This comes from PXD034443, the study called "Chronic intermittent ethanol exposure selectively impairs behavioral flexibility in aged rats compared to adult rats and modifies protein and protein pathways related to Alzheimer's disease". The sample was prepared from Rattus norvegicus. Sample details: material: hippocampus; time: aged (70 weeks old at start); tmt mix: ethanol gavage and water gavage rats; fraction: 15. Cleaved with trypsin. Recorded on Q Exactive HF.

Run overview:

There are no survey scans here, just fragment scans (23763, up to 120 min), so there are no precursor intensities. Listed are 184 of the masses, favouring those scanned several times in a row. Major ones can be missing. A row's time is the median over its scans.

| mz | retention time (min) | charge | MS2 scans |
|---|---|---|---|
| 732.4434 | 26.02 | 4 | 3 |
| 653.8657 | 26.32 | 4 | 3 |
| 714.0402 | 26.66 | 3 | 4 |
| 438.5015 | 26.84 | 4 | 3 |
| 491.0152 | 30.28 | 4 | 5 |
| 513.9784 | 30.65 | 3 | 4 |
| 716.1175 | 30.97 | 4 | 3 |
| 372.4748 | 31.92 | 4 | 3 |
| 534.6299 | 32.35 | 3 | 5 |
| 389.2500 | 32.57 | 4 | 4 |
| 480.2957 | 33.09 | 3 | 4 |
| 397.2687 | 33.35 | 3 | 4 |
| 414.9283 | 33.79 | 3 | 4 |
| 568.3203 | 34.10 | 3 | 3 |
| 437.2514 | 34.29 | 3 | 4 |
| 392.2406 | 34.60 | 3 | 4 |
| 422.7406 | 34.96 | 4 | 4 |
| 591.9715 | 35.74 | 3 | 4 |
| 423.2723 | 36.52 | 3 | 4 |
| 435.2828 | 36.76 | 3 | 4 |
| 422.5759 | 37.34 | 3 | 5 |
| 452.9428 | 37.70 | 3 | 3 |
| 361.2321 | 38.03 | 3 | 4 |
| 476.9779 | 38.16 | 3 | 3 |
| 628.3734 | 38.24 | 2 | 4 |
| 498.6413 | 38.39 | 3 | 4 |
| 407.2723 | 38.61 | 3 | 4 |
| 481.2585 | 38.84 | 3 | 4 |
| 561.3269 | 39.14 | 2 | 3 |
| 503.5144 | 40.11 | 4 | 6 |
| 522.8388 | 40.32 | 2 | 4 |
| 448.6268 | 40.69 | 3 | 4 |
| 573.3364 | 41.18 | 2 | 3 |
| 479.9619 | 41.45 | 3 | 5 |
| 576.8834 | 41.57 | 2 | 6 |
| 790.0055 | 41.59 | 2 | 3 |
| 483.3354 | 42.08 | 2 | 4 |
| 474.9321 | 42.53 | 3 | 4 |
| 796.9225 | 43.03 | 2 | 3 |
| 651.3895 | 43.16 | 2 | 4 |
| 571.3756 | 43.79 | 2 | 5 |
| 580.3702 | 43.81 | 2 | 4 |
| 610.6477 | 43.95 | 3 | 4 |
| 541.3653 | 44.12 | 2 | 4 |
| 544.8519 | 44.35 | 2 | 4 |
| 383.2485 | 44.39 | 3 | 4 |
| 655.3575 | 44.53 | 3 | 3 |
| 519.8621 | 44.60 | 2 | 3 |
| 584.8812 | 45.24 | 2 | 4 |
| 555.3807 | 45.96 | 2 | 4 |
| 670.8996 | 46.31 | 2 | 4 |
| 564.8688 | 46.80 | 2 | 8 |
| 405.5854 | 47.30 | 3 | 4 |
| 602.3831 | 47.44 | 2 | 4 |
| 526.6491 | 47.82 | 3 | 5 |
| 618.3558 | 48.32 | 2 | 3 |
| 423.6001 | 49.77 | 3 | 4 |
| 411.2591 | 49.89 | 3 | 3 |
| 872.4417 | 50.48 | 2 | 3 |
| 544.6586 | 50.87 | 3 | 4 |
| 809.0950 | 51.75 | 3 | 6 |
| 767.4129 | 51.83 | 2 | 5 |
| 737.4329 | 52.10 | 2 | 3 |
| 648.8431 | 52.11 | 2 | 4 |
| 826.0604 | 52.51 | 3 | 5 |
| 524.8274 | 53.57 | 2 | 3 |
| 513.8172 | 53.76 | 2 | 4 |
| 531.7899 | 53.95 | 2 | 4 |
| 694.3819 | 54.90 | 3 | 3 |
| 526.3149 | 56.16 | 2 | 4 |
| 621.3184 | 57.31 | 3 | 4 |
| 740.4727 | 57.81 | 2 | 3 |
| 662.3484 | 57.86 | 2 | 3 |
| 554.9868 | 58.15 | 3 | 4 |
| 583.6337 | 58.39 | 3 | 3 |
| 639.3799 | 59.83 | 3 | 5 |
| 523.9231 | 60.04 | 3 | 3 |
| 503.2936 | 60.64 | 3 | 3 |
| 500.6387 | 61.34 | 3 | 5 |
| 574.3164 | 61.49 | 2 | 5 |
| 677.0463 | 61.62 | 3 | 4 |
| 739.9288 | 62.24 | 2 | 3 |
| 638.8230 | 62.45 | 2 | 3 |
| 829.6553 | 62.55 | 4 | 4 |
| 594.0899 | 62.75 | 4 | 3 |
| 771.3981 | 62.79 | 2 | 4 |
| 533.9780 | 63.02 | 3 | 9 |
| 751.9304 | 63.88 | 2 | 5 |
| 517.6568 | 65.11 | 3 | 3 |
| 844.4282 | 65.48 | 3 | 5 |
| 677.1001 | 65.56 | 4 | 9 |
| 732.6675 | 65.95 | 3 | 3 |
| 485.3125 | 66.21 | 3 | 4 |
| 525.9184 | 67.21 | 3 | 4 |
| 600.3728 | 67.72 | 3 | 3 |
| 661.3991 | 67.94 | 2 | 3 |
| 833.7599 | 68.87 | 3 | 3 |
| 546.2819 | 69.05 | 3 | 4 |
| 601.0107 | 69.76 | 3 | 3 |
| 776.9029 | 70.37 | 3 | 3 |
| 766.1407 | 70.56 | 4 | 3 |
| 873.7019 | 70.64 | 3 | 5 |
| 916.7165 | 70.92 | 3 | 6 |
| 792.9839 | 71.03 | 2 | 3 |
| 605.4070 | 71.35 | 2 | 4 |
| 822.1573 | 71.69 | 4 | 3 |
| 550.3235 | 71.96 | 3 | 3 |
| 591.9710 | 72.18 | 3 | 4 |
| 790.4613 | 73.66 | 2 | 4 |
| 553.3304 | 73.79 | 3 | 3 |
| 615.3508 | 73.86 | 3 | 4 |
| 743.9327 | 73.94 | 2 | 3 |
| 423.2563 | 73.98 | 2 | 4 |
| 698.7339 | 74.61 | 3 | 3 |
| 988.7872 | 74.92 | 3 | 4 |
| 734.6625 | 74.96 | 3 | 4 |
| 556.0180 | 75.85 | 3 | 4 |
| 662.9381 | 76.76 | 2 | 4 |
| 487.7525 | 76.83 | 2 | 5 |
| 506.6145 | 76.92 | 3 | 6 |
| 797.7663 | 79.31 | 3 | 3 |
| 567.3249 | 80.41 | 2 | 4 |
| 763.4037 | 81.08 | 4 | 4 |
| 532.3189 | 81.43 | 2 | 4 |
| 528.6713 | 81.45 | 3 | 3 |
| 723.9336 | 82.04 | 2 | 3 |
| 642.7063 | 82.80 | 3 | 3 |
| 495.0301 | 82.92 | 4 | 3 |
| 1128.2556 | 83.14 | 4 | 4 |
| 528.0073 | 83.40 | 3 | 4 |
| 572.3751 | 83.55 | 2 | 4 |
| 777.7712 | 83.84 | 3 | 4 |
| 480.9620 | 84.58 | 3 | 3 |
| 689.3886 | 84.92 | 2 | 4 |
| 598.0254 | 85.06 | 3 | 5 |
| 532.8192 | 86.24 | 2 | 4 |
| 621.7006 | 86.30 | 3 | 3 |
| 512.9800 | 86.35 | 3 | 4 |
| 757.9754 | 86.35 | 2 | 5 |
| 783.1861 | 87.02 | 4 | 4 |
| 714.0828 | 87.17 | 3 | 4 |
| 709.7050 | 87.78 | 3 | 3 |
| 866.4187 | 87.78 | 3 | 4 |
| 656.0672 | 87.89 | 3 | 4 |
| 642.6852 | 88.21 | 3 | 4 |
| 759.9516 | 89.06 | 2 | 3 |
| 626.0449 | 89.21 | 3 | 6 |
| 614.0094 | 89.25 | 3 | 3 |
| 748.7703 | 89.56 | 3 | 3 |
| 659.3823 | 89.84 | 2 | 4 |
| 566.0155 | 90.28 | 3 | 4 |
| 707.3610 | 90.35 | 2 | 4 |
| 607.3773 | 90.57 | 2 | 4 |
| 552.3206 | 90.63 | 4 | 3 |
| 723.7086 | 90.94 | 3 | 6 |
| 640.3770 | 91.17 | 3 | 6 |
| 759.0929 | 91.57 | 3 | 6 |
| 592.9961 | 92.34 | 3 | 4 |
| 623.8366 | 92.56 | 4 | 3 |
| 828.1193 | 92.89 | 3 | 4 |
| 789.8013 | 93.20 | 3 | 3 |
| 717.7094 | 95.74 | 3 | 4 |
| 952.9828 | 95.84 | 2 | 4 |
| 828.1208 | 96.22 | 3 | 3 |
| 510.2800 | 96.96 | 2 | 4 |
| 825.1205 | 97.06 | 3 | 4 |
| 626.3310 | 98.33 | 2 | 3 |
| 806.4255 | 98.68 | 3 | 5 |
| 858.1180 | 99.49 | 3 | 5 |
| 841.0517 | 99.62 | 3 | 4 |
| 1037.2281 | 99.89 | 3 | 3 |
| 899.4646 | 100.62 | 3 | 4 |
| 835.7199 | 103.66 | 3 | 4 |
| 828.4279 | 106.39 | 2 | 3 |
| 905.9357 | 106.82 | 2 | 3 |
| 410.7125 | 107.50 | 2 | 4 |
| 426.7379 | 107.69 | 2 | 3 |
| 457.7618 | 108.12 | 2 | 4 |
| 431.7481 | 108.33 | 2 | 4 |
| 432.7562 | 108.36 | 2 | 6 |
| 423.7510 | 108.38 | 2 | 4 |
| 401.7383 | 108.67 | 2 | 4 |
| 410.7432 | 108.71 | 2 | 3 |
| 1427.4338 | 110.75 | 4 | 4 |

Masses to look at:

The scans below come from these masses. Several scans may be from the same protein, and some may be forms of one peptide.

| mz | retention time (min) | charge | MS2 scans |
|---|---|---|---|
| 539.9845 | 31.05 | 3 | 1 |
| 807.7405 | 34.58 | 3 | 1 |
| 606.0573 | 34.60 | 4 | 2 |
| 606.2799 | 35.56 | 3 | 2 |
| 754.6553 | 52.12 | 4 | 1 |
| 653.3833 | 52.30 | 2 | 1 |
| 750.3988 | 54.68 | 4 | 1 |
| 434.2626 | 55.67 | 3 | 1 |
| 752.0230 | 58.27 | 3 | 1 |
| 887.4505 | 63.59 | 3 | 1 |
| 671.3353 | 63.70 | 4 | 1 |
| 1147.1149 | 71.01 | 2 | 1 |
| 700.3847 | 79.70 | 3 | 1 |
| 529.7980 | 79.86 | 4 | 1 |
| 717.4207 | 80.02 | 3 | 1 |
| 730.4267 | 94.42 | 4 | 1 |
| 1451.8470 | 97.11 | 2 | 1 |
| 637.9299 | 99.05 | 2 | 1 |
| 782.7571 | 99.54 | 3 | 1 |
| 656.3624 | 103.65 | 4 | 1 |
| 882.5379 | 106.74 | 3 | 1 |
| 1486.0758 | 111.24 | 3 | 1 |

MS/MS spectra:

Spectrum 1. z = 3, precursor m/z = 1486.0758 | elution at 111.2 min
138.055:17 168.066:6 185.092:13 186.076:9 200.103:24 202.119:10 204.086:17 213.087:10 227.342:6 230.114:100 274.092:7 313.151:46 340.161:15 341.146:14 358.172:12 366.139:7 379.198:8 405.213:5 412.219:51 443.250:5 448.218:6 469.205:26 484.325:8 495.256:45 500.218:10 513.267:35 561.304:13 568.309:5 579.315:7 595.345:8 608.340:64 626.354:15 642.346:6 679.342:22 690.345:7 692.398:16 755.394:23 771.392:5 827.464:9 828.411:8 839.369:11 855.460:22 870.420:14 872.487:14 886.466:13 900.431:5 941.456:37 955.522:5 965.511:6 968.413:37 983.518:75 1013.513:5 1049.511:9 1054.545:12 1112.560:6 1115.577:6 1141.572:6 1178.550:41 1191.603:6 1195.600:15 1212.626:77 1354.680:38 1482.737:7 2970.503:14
Putative IDs: no reliable match

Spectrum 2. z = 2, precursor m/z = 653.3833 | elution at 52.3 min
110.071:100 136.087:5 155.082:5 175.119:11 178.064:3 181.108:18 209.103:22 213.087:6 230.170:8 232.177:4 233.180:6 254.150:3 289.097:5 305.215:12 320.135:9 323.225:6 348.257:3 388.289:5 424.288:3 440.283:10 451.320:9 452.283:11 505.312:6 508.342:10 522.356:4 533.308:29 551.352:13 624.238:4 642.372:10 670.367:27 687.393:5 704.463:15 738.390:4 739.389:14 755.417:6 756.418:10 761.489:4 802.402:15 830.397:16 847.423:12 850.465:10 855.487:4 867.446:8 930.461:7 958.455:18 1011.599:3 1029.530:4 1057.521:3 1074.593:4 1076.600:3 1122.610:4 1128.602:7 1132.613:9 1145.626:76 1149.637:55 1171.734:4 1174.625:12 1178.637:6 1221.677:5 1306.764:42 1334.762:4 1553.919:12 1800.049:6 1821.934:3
Putative IDs:
1. (tmtpro)-FVPLQNQR: high, 90%
Source protein: Phosphorylase b kinase regulatory subunit (Phkb, Q5RKH5)
Fragment ions: y(1) 175.119, y(6) 755.417, b(1) 452.283, b(2) 551.352, b(4) 761.489, y(6)-NH3 738.390, a(1) 424.288, intact tag 305.215

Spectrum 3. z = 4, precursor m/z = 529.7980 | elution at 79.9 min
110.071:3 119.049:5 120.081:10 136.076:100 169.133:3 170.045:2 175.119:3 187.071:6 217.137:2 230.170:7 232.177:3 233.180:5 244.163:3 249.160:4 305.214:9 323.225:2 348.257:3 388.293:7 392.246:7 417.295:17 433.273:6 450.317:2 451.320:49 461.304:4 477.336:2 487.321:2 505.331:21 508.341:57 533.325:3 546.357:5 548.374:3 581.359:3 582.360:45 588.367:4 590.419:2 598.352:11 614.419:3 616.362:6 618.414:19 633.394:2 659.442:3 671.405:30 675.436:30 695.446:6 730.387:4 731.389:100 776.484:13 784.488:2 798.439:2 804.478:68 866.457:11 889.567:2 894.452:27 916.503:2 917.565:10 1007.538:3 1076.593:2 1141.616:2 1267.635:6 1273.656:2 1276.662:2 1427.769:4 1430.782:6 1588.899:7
Putative IDs:
1. (tmtpro)-QLIMANPQMQQLIQR: low, 60%
Source protein: Ubiquilin-1 (Ubqln1, Q9JJP9), if the peptide is right
Fragment ions: y(1) 175.119, y(7) 916.503, y(9) 1141.616, b(1) 433.273, b(2) 546.357, b(3) 659.442, intact tag 305.214

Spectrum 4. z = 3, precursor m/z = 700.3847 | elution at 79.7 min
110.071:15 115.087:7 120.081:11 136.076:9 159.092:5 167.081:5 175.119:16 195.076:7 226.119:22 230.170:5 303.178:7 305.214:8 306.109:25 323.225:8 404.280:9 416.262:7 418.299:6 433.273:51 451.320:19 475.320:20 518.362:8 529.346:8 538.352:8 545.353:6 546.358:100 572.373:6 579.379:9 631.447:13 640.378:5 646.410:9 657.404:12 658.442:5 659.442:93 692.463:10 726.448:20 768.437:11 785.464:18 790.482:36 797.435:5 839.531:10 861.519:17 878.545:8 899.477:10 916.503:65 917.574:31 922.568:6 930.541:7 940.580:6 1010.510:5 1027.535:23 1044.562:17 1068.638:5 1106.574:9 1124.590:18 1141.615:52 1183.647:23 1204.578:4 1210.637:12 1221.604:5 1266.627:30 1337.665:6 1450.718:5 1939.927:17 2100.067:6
Putative IDs: no peptide assigned

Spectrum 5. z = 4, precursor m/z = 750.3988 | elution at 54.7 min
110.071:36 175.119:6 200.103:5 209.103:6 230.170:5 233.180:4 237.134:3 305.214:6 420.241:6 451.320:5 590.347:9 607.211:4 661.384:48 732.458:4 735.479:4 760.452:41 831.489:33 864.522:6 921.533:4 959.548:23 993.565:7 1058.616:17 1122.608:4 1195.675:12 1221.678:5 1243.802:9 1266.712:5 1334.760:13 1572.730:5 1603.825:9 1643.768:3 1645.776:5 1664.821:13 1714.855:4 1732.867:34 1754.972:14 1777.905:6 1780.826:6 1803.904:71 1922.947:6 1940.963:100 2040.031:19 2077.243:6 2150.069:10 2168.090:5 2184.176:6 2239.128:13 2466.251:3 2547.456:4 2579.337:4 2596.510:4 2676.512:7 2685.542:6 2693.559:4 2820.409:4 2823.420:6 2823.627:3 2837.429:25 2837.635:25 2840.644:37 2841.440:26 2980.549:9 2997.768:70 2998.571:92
Putative IDs:
1. (tmtpro)-DLGAVAQVHAEN(-nh3)GDIVEEEQK(tmtpro)R: moderate, 70%
Source protein: Dihydropyrimidinase-related protein 4 (Dpysl4, Q62951), if the peptide is right
Fragment ions: y(1) 175.119, y(3) 735.479, y(4) 864.522, y(5) 993.565, y(6) 1122.608, y(7) 1221.678, y(8) 1334.760, y(11) 1603.825, y(12) 1732.867, y(13) 1803.904, y(14) 1940.963, y(15) 2040.031, y(16) 2168.090, y(17) 2239.128, y(20) 2466.251, y(21) 2579.337, b(1) 420.241, b(3) 590.347, b(4) 661.384, b(5) 760.452, b(6) 831.489, b(7) 959.548, b(8) 1058.616, b(9) 1195.675, b(10) 1266.712, b(14) 1664.821, b(15) 1777.905, y(12)-H2O 1714.855, y(14)-H2O 1922.947, y(16)-H2O 2150.069, a(5) 732.458, prec 2998.571, int(AQ) 200.103, int(HA) 209.103, int(VH) 237.134, immonium H 110.071, intact tag 305.214

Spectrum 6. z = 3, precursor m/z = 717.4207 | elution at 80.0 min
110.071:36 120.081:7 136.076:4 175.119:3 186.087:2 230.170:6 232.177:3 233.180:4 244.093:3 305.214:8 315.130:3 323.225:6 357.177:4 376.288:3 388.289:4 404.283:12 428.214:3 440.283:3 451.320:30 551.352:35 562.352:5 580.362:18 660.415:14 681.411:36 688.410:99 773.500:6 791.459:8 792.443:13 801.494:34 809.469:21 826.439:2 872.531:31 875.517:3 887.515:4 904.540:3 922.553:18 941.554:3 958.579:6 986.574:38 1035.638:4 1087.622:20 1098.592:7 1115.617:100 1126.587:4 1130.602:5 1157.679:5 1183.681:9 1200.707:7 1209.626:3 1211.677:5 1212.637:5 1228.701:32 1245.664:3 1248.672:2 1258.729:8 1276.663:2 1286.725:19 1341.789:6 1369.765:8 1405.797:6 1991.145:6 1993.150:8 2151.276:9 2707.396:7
Putative IDs:
1. (tmtpro)-VFHIANELLQTEK(tmtpro): very high, 99%
Source protein: FYVE, RhoGEF and PH domain-containing protein 1 (Fgd1, A0A8I5ZMG2)
Fragment ions: y(1) 451.320, y(2) 580.362, y(3) 681.411, y(4) 809.469, y(5) 922.553, y(6) 1035.638, b(1) 404.283, b(2) 551.352, b(3) 688.410, b(4) 801.494, b(5) 872.531, b(6) 986.574, b(7) 1115.617, b(8) 1228.701, b(9) 1341.789, y(2)-H2O 562.352, y(4)-H2O 791.459, y(4)-NH3 792.443, y(5)-H2O 904.540, b(7)-NH3 1098.592, b(8)-NH3 1211.677, a(1) 376.288, a(3) 660.415, a(4) 773.500, a(6) 958.579, a(7) 1087.622, a(8) 1200.707, int(AN) 186.087, int(NE) 244.093, int(ANE) 315.130, int(NEL) 357.177, int(IANE) 428.214, immonium H 110.071, immonium F 120.081, intact tag 305.214

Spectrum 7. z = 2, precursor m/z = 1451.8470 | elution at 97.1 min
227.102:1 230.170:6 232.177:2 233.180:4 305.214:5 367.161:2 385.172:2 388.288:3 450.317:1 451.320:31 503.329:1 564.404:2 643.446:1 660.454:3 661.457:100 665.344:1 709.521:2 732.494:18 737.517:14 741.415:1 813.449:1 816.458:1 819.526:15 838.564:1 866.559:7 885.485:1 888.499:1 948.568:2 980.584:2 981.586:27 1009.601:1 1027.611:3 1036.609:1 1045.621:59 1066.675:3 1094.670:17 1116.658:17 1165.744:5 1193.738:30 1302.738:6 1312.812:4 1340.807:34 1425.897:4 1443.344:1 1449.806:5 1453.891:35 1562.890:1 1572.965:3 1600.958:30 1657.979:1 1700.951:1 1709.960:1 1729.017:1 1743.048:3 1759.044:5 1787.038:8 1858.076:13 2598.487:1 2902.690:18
Putative IDs:
1. (tmtpro)-K(tmtpro)EDLVFIFWAPESAPLK(tmtpro): very high, 99%
Source protein: Cofilin-1 (Cfl1, P45592)
Fragment ions: y(1) 451.320, y(2) 564.404, y(3) 661.457, y(4) 732.494, y(5) 819.526, y(6) 948.568, y(7) 1045.621, y(8) 1116.658, y(9) 1302.738, y(10) 1449.806, y(11) 1562.890, y(12) 1709.960, b(1) 737.517, b(2) 866.559, b(3) 981.586, b(4) 1094.670, b(5) 1193.738, b(6) 1340.807, b(7) 1453.891, b(8) 1600.958, b(9) 1787.038, b(10) 1858.076, y(3)-H2O 643.446, y(7)-H2O 1027.611, a(1) 709.521, a(2) 838.564, a(4) 1066.675, a(5) 1165.744, a(6) 1312.812, a(7) 1425.897, a(8) 1572.965, a(9) 1759.044, prec-NH3(2+) 1443.344, prec 2902.690, int(PE) 227.102, int(APES) 385.172, intact tag 305.214

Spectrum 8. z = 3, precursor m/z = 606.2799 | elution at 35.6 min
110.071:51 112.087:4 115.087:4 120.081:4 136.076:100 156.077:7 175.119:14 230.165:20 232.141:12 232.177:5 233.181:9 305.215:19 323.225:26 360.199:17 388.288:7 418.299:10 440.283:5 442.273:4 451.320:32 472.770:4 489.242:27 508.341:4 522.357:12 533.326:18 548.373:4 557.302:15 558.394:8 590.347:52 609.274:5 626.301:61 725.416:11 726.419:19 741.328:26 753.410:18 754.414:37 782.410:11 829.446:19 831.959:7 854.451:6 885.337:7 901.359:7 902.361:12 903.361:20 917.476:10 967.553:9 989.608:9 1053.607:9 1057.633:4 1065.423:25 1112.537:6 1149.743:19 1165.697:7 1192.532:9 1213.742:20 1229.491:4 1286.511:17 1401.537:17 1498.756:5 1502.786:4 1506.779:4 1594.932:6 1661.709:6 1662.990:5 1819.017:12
Putative IDs:
1. (tmtpro)-LDGYYC(cam)DHEQGR: very high, 99%
Source protein: ADAM metallopeptidase domain 11 (Adam11, D4A6U1)
Fragment ions: y(1) 175.119, y(2) 232.141, y(3) 360.199, y(4) 489.242, y(5) 626.301, y(6) 741.328, y(7) 901.359, b(1) 418.299, b(2) 533.326, b(3) 590.347, b(4) 753.410, y(5)-NH3 609.274, a(4) 725.416, immonium H 110.071, immonium R-NH3 112.087, immonium Y 136.076, intact tag 305.215

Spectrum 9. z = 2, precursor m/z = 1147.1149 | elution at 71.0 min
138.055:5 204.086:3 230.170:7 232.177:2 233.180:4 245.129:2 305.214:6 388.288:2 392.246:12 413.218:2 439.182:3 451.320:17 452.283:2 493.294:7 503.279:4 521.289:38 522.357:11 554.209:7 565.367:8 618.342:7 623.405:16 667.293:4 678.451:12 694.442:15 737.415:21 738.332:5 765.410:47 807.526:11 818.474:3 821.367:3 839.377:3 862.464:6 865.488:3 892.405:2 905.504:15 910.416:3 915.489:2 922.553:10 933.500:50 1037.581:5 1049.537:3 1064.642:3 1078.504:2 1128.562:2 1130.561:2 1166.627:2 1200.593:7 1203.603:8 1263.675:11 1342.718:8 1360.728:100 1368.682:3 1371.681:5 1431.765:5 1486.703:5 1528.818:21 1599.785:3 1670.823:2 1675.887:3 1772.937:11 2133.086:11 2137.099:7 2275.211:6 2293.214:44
Putative IDs:
1. (tmtpro)-SEPFPAPPEDDIATAK(tmtpro): very high, 99%
Source protein: Katanin p80 WD40 repeat-containing subunit B1 (Katnb1, A0A0G2JX20)
Fragment ions: y(1) 451.320, y(2) 522.357, y(3) 623.405, y(4) 694.442, y(5) 807.526, y(6) 922.553, y(7) 1037.581, y(8) 1166.627, y(9) 1263.675, y(10) 1360.728, y(11) 1431.765, y(12) 1528.818, y(13) 1675.887, y(14) 1772.937, b(1) 392.246, b(2) 521.289, b(3) 618.342, b(4) 765.410, b(5) 862.464, b(6) 933.500, b(10) 1371.681, b(11) 1486.703, b(12) 1599.785, b(13) 1670.823, y(10)-H2O 1342.718, b(2)-H2O 503.279, b(6)-H2O 915.489, a(2) 493.294, a(4) 737.415, a(6) 905.504, prec 2293.214, int(PF) 245.129, int(PFPA) 413.218, int(PPED) 439.182, int(PPEDD) 554.209, int(PPEDDI) 667.293, intact tag 305.214

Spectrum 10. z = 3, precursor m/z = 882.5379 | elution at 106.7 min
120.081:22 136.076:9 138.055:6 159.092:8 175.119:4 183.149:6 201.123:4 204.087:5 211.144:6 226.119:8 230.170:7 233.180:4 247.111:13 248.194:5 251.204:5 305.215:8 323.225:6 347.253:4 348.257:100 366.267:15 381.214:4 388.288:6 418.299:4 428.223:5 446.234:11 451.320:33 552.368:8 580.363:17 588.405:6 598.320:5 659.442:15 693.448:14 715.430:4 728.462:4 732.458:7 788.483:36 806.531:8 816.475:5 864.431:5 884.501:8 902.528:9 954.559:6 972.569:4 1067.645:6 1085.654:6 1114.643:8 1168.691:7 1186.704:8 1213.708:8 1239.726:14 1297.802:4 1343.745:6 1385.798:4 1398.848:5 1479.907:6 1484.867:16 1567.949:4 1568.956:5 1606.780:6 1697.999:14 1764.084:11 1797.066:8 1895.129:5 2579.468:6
Putative IDs:
1. (tmtpro)-ALAVEPSLTAQVLELLLEK(tmtpro): very high, 98%
Source protein: Maestro heat-like repeat family member 1 (Mroh1, A0A0G2JV05)
Fragment ions: y(1) 451.320, y(2) 580.363, y(3) 693.448, y(4) 806.531, b(4) 659.442, b(5) 788.483, b(7) 972.569, b(8) 1085.654, b(9) 1186.704, b(11) 1385.798, b(12) 1484.867, b(7)-H2O 954.559, b(8)-H2O 1067.645, b(9)-H2O 1168.691, b(10)-H2O 1239.726, a(1) 348.257, int(SL) 201.123, int(PSLTAQ) 598.320, intact tag 305.215

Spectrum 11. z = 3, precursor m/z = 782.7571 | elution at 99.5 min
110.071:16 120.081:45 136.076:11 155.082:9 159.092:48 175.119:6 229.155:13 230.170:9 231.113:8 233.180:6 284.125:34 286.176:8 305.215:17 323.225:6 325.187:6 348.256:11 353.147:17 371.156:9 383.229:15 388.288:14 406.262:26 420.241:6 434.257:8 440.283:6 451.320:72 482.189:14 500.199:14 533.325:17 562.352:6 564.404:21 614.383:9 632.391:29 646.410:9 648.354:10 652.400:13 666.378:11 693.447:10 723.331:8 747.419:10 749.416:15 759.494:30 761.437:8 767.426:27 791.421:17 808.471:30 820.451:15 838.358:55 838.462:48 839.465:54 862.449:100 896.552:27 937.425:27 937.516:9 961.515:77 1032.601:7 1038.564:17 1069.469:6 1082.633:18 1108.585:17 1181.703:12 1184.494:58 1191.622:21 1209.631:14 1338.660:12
Putative IDs:
1. (tmtpro)-DLVDDVFTVTEDEIK(tmtpro): very high, 99%
Source protein: Serine racemase (Srr, Q76EQ0)
Fragment ions: y(1) 451.320, y(2) 564.404, y(3) 693.447, y(4) 808.471, y(5) 937.516, y(6) 1038.564, b(1) 420.241, b(2) 533.325, b(3) 632.391, b(4) 747.419, b(5) 862.449, b(6) 961.515, b(7) 1108.585, b(8) 1209.631, y(11)-H2O(2+) 791.421, b(3)-H2O 614.383, b(8)-H2O 1191.622, immonium F 120.081, intact tag 305.215

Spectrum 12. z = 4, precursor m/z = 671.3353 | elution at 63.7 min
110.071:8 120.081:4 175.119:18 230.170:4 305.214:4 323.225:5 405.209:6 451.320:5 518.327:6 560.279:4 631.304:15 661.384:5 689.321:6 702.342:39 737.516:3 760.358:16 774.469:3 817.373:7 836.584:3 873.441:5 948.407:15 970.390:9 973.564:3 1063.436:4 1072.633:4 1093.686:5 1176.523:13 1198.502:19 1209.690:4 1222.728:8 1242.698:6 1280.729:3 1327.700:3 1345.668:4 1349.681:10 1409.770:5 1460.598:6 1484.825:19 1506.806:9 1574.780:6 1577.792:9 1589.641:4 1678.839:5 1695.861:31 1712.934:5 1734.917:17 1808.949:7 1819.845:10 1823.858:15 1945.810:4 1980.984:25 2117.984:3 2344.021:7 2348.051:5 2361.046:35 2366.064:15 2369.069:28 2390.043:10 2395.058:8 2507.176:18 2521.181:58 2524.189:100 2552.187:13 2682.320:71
Putative IDs:
1. (tmtpro)-K(tmtpro)VQEEFDIDMDAPETER, carrying a sodium ion in place of a proton (+21.982 Da) at an undetermined site: high, 90%
Source protein: Calmodulin regulator protein PCP4 (Pcp4, P63055)
Fragment ions: y(1) 175.119, y(3) 405.209, y(5) 631.304, y(6) 702.342, y(7) 817.373, y(8) 948.407, y(9) 1063.436, y(10) 1176.523, y(12) 1460.598, y(13) 1589.641, y(16) 1945.810, b(1) 737.516, b(2) 836.584, b(4) 1093.686, b(5) 1222.728, b(7) 1506.806, b(9) 1734.917, b(11) 1980.984, prec 2682.320, immonium F 120.081, intact tag 305.214

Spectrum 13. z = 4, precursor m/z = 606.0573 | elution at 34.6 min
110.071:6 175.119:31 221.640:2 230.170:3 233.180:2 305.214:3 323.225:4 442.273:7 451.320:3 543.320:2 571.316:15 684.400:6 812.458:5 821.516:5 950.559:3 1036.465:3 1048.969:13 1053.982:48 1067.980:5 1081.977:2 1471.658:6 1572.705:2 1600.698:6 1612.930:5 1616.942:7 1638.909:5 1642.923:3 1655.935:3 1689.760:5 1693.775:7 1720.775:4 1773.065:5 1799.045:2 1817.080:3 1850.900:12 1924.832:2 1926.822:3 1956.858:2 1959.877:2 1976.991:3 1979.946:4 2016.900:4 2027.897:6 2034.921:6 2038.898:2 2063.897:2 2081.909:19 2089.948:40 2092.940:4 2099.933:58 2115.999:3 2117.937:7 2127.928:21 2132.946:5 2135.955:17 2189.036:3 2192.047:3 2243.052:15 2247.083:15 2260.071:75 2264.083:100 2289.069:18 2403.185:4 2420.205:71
Putative IDs:
1. (tmtpro)-HELQANC(cam)YEEVK(tmtpro)DR and a sodium ion in place of a proton (+21.982 Da), position not fixed by the fragments: high, 90%
Source protein: Cofilin-1 (Cfl1, P45592)
Fragment ions: y(1) 175.119, y(4) 821.516, y(5) 950.559, y(12) 1850.900, y(13) 1979.946, b(1) 442.273, b(1)(2+) 221.640, b(2) 571.316, b(3) 684.400, b(4) 812.458, b(9) 1471.658, b(10) 1600.698, b(13) 2247.083, y(11)-NH3 1720.775, a(2) 543.320, a(10) 1572.705, immonium H 110.071, intact tag 305.214

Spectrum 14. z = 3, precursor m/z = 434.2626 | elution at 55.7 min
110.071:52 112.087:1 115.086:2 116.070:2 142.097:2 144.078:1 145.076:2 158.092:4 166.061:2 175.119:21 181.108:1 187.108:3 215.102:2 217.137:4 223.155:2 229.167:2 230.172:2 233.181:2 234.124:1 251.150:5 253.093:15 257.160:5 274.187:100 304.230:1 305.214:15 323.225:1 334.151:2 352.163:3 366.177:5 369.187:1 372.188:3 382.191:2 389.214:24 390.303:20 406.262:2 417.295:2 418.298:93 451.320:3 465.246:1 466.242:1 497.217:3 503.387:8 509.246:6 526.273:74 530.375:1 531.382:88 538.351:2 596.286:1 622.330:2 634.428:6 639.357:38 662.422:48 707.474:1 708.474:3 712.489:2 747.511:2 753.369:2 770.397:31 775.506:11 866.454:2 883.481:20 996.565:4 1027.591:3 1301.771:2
Putative IDs:
1. (tmtpro)-LIMLHDVR: very high, 99%
Source protein: Trafficking protein particle complex subunit 2B (Trappc2b, D3ZVF4)
Fragment ions: y(1) 175.119, y(2) 274.187, y(3) 389.214, y(4) 526.273, y(5) 639.357, y(6) 770.397, y(7) 883.481, b(1) 418.298, b(2) 531.382, b(3) 662.422, b(4) 775.506, b(6) 1027.591, y(1)-NH3 158.092, y(2)-NH3 257.160, y(3)-NH3 372.188, y(4)-NH3 509.246, y(5)-NH3 622.330, y(6)-NH3 753.369, y(7)-NH3 866.454, a(1) 390.303, a(2) 503.387, a(3) 634.428, a(4) 747.511, int(DV-CO) 187.108, int(DV) 215.102, int(LH-CO) 223.155, int(LH) 251.150, int(HD) 253.093, int(HDV) 352.163, int(LHD) 366.177, int(MLH) 382.191, int(LHDV) 465.246, int(MLHD) 497.217, immonium H 110.071, immonium R-NH3 112.087, intact tag 305.214

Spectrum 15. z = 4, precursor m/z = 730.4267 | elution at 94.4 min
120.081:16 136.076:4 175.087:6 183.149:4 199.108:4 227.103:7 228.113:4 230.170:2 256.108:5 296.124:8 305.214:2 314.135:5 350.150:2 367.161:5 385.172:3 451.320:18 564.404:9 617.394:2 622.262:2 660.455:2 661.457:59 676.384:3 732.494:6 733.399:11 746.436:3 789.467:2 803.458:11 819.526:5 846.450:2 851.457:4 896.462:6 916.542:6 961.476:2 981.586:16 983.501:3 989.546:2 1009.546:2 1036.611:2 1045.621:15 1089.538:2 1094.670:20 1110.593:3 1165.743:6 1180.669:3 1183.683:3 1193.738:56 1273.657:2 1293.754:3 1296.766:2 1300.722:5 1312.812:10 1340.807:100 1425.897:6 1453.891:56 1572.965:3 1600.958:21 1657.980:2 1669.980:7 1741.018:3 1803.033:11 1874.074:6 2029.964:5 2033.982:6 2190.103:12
Against scan 7, this peptide measures about 16.00 Da heavier. Shared peaks include that scan's b(7), b(8), y(1), y(2), y(3), y(4), y(5) and y(7). Moved by the same mass: that scan's b(9) to 1803.033, b(10) to 1874.074.
Putative IDs:
1. (tmtpro)-K(tmtpro)EDLVFIFW(ox)APESAPLK(tmtpro): high, 90%
Source protein: Cofilin-1 (Cfl1, P45592)
Fragment ions: y(1) 451.320, y(2) 564.404, y(3) 661.457, y(4) 732.494, y(5) 819.526, y(7) 1045.621, y(10)(2+) 733.399, b(3) 981.586, b(4) 1094.670, b(5) 1193.738, b(6) 1340.807, b(7) 1453.891, b(8) 1600.958, b(9) 1803.033, b(10) 1874.074, y(9)-H2O 1300.722, a(5) 1165.743, a(6) 1312.812, a(7) 1425.897, a(8) 1572.965, int(PE-CO) 199.108, int(PE) 227.103, int(PES-H2O) 296.124, int(PES) 314.135, int(FW(ox)) 350.150, int(APES) 385.172, immonium F 120.081, intact tag 305.214

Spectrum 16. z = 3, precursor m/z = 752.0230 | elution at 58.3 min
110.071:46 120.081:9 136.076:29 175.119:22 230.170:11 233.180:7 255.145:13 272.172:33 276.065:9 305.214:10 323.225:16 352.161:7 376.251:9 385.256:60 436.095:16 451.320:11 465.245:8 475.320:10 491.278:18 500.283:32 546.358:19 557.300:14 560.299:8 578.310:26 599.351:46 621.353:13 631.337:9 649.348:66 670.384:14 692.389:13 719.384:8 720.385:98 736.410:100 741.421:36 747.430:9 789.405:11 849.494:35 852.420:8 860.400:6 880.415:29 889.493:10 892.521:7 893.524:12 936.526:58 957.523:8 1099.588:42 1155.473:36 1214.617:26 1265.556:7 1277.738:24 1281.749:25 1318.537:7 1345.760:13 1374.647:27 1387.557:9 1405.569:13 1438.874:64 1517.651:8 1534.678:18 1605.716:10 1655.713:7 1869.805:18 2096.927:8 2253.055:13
Putative IDs:
1. (tmtpro)-ADSAAC(cam)C(cam)DYSLHVDIPR: very high, 99%
Source protein: Dihydropyrimidinase-related protein 4 (Dpysl4, Q62951)
Fragment ions: y(1) 175.119, y(2) 272.172, y(3) 385.256, y(4) 500.283, y(5) 599.351, y(6) 736.410, y(7) 849.494, y(8) 936.526, y(9) 1099.588, y(10) 1214.617, y(11) 1374.647, y(12) 1534.678, y(13) 1605.716, b(1) 376.251, b(2) 491.278, b(3) 578.310, b(4) 649.348, b(5) 720.385, b(6) 880.415, b(8) 1155.473, b(9) 1318.537, b(10) 1405.569, b(12) 1655.713, b(14) 1869.805, y(2)-NH3 255.145, y(6)-NH3 719.384, y(12)-NH3 1517.651, b(3)-H2O 560.299, b(4)-H2O 631.337, b(10)-H2O 1387.557, a(4) 621.353, a(5) 692.389, a(6) 852.420, int(C(cam)D) 276.065, int(HVD) 352.161, int(C(cam)C(cam)D) 436.095, int(LHVD) 465.245, immonium H 110.071, immonium Y 136.076, intact tag 305.214

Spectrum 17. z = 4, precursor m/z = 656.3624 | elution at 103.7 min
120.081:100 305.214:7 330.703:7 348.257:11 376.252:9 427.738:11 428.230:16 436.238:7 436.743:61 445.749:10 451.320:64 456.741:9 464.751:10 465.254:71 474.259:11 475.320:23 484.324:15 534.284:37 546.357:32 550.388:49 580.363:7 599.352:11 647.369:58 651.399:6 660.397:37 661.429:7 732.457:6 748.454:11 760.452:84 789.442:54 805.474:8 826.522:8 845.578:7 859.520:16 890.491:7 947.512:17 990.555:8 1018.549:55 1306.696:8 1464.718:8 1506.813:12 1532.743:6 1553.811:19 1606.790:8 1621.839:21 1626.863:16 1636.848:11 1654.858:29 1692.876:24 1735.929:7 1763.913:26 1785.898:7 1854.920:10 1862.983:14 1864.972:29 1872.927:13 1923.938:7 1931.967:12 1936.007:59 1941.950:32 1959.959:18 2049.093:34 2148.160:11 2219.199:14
Putative IDs: none found

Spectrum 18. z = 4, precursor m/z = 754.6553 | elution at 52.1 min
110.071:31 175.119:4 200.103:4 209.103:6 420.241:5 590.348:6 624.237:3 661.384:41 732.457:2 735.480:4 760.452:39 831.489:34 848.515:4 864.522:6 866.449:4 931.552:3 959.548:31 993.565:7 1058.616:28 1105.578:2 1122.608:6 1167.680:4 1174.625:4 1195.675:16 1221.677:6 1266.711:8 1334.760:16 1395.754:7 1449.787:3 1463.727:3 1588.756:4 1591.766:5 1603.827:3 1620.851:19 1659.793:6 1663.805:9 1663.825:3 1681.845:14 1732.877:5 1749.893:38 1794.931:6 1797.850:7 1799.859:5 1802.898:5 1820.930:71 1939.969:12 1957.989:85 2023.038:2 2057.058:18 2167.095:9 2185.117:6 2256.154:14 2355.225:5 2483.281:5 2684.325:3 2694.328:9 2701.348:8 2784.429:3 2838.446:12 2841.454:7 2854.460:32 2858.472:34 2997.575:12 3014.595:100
Putative IDs:
1. (tmtpro)-DLGAVAQVHAENGDIVEEEQK(tmtpro)R: very high, 99%
Source protein: Dihydropyrimidinase-related protein 4 (Dpysl4, Q62951)
Fragment ions: y(1) 175.119, y(3) 735.480, y(4) 864.522, y(5) 993.565, y(6) 1122.608, y(7) 1221.677, y(8) 1334.760, y(9) 1449.787, y(11) 1620.851, y(12) 1749.893, y(13) 1820.930, y(14) 1957.989, y(15) 2057.058, y(16) 2185.117, y(17) 2256.154, y(18) 2355.225, y(20) 2483.281, b(1) 420.241, b(3) 590.348, b(4) 661.384, b(5) 760.452, b(6) 831.489, b(7) 959.548, b(8) 1058.616, b(9) 1195.675, b(10) 1266.711, b(11) 1395.754, b(14) 1681.845, b(15) 1794.931, b(17) 2023.038, y(6)-NH3 1105.578, y(11)-NH3 1603.827, y(12)-NH3 1732.877, y(12)-H2O(2+) 866.449, y(14)-H2O 1939.969, y(16)-H2O 2167.095, b(14)-H2O 1663.825, a(5) 732.457, a(7) 931.552, a(9) 1167.680, int(AQ) 200.103, int(HA) 209.103, immonium H 110.071

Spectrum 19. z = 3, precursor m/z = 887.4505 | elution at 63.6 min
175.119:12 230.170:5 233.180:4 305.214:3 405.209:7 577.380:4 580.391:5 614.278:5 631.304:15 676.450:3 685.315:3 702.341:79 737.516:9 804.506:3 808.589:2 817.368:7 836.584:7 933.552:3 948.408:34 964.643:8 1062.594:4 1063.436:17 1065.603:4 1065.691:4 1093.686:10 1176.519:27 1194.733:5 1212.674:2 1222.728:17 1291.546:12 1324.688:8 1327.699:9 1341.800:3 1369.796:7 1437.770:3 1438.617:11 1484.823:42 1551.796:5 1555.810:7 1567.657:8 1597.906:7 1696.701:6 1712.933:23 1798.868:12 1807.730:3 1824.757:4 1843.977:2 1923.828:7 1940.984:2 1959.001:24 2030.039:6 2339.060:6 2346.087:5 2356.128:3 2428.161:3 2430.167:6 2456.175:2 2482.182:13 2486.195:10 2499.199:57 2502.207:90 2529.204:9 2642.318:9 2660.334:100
Against scan 12, this peptide measures about 21.98 Da lighter. The peaks in common include that scan's y(1), y(3), y(5), y(6), y(7), y(8), y(9) and y(10). Moved by the same mass: that scan's b(7) to 1484.823, b(9) to 1712.933, b(11) to 1959.001, y(12) to 1438.617, y(13) to 1567.657.
Putative IDs:
1. (tmtpro)-K(tmtpro)VQEEFDIDMDAPETER: very high, 99%
Source protein: Calmodulin regulator protein PCP4 (Pcp4, P63055)
Fragment ions: y(1) 175.119, y(3) 405.209, y(5) 631.304, y(6) 702.341, y(7) 817.368, y(8) 948.408, y(9) 1063.436, y(10) 1176.519, y(11) 1291.546, y(12) 1438.617, y(13) 1567.657, y(14) 1696.701, y(15) 1824.757, y(16) 1923.828, b(1) 737.516, b(2) 836.584, b(3) 964.643, b(4) 1093.686, b(5) 1222.728, b(6) 1369.796, b(7) 1484.823, b(8) 1597.906, b(9) 1712.933, b(10) 1843.977, b(11) 1959.001, b(12) 2030.039, y(5)-NH3 614.278, y(6)-NH3 685.315, y(15)-NH3 1807.730, b(11)-H2O 1940.984, a(2) 808.589, a(4) 1065.691, a(5) 1194.733, a(6) 1341.800, prec 2660.334, intact tag 305.214

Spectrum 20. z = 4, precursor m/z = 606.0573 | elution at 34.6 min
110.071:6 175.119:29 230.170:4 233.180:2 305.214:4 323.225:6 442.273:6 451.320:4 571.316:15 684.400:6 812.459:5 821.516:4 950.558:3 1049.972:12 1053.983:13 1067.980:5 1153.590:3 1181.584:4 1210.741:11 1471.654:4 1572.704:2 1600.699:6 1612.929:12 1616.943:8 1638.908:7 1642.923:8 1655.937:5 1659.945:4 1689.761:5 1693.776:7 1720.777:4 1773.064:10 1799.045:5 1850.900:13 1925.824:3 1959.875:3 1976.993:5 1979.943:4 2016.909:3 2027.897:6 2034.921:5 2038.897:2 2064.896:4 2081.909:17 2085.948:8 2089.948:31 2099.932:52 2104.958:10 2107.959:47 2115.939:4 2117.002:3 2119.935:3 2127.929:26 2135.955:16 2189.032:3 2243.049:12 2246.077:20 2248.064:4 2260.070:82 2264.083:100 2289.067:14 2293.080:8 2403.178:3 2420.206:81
Putative IDs:
1. (tmtpro)-HELQANC(cam)YEEVK(tmtpro)DR and a sodium ion in place of a proton (+21.982 Da), position not fixed by the fragments: low, 40%
Source protein: Cofilin-1 (Cfl1, P45592), if the peptide is right
Fragment ions: y(1) 175.119, y(4) 821.516, y(5) 950.558, y(12) 1850.900, y(13) 1979.943, b(1) 442.273, b(2) 571.316, b(3) 684.400, b(4) 812.459, b(9) 1471.654, b(10) 1600.699, y(11)-NH3 1720.777, a(10) 1572.704, immonium H 110.071, intact tag 305.214

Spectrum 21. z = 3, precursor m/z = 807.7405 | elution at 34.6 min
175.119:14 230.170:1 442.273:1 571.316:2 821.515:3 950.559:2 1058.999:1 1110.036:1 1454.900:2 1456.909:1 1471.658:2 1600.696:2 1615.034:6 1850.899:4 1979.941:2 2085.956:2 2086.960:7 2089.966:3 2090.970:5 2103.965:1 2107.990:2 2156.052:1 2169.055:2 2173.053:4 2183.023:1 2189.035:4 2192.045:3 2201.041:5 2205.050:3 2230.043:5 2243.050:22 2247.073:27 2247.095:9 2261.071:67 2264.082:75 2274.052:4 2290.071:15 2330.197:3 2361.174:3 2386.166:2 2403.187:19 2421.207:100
Putative IDs:
1. (tmtpro)-HELQANC(cam)YEEVK(tmtpro)DR with a sodium ion in place of a proton (+21.982 Da); the site is not settled: low, 40%
Source protein: Cofilin-1 (Cfl1, P45592), if the peptide is right
Fragment ions: y(1) 175.119, y(4) 821.515, y(5) 950.559, y(12) 1850.899, y(13) 1979.941, b(1) 442.273, b(2) 571.316, b(9) 1471.658, b(10) 1600.696, b(13) 2247.095, prec 2421.207

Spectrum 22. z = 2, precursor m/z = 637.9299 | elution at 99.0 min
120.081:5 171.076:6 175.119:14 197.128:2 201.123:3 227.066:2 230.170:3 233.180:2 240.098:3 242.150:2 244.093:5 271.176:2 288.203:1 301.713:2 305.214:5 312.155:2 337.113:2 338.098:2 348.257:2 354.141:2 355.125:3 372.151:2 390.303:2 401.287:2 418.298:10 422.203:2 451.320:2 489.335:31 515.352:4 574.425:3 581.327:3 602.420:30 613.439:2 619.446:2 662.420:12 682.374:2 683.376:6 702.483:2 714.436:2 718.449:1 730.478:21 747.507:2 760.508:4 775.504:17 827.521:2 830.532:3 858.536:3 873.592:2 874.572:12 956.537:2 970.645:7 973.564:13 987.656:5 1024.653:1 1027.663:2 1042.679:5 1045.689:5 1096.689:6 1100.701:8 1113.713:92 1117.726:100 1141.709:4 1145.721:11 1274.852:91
Putative IDs:
1. (tmtpro)-PLFLVLIR: high, 90%
Source protein: Phosphorylase b kinase regulatory subunit (Phkb, Q5RKH5)
Fragment ions: y(1) 175.119, y(2) 288.203, y(3) 401.287, y(5) 613.439, y(6) 760.508, y(7) 873.592, b(2) 515.352, b(3) 662.420, b(4) 775.504, b(5) 874.572, b(6) 987.656, y(2)-NH3 271.176, a(4) 747.507, prec 1274.852, immonium F 120.081, intact tag 305.214

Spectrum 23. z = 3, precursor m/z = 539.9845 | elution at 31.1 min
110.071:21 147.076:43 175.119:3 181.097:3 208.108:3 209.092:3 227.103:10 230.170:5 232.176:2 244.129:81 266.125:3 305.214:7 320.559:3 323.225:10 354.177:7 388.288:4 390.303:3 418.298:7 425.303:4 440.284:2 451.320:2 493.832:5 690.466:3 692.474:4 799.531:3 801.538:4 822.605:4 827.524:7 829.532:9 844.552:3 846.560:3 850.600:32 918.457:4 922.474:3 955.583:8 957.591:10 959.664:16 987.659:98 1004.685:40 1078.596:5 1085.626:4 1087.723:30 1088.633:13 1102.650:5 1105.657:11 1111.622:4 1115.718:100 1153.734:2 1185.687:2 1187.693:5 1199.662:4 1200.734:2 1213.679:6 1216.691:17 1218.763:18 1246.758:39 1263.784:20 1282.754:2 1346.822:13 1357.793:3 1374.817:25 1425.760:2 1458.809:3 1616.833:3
Putative IDs:
1. (tmtpro)-LK(tmtpro)HQMQPQ: very high, 99%
Source protein: Lambda-crystallin homolog (Cryl1, Q811X6)
Fragment ions: y(1) 147.076, y(2) 244.129, b(1) 418.298, b(2) 850.600, b(3) 987.659, b(4) 1115.718, b(5) 1246.758, b(6) 1374.817, y(2)-NH3 227.103, y(3)-H2O 354.177, b(6)-NH3 1357.793, a(1) 390.303, a(2) 822.605, a(3) 959.664, a(4) 1087.723, a(5) 1218.763, a(6) 1346.822, int(HQ) 266.125, immonium H 110.071, intact tag 305.214

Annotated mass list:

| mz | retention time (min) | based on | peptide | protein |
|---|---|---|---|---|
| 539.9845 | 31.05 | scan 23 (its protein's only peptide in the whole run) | (tmtpro)-LK(tmtpro)HQMQPQ | Cryl1 (rests on one peptide) |
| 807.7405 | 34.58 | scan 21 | (tmtpro)-HELQANC(cam)YEEVK(tmtpro)DR and a sodium ion in place of a proton (+21.982 Da), position not fixed by the fragments (only a guess) | Cfl1, if the peptide is right |
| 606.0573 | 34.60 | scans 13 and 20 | (tmtpro)-HELQANC(cam)YEEVK(tmtpro)DR with a sodium ion in place of a proton (+21.982 Da); the site is not settled | Cfl1 |
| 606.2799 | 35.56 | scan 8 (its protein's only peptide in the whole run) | (tmtpro)-LDGYYC(cam)DHEQGR | Adam11 (rests on one peptide) |
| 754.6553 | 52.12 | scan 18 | (tmtpro)-DLGAVAQVHAENGDIVEEEQK(tmtpro)R | Dpysl4 |
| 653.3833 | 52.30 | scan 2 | (tmtpro)-FVPLQNQR | Phkb |
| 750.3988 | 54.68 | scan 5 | (tmtpro)-DLGAVAQVHAEN(-nh3)GDIVEEEQK(tmtpro)R (uncertain) | Dpysl4, if the peptide is right |
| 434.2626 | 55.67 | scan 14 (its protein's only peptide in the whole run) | (tmtpro)-LIMLHDVR | Trappc2b (rests on one peptide) |
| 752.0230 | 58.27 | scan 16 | (tmtpro)-ADSAAC(cam)C(cam)DYSLHVDIPR | Dpysl4 |
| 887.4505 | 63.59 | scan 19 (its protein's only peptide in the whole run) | (tmtpro)-K(tmtpro)VQEEFDIDMDAPETER | Pcp4 (rests on one peptide) |
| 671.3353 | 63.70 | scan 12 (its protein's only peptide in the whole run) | (tmtpro)-K(tmtpro)VQEEFDIDMDAPETER with a sodium ion in place of a proton (+21.982 Da) (unlocalised) | Pcp4 (rests on one peptide) |
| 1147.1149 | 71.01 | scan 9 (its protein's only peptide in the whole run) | (tmtpro)-SEPFPAPPEDDIATAK(tmtpro) | Katnb1 (rests on one peptide) |
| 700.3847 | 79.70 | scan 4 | unknown | - |
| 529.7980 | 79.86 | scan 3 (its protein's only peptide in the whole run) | (tmtpro)-QLIMANPQMQQLIQR (uncertain) | Ubqln1, if the peptide is right (rests on one peptide) |
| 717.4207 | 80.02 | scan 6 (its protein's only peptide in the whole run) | (tmtpro)-VFHIANELLQTEK(tmtpro) | Fgd1 (rests on one peptide) |
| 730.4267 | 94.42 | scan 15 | (tmtpro)-K(tmtpro)EDLVFIFW(ox)APESAPLK(tmtpro) | Cfl1 |
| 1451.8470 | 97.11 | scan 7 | (tmtpro)-K(tmtpro)EDLVFIFWAPESAPLK(tmtpro) | Cfl1 |
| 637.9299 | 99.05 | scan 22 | (tmtpro)-PLFLVLIR | Phkb |
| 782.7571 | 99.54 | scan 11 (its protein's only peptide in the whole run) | (tmtpro)-DLVDDVFTVTEDEIK(tmtpro) | Srr (rests on one peptide) |
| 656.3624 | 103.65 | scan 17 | unknown | - |
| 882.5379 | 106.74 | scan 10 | (tmtpro)-ALAVEPSLTAQVLELLLEK(tmtpro) | Mroh1 |
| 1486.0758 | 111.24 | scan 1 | unknown | - |

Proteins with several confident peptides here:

- Scans 2 and 22: 2 peptides of Phosphorylase b kinase regulatory subunit (Phkb, Q5RKH5). These scans cover residues 470-477 and 615-622 of its 1100 residues.
- Scans 7, 13 and 15: 2 peptides of Cofilin-1 (Cfl1, P45592). These scans cover residues 96-112 and 133-146 of its 166 residues. Scans 20 and 21 may belong here too.
- Scans 16 and 18: 2 peptides of Dihydropyrimidinase-related protein 4 (Dpysl4, Q62951). These scans cover residues 119-135 and 182-203 of its 564 residues. Scan 5 may belong here too.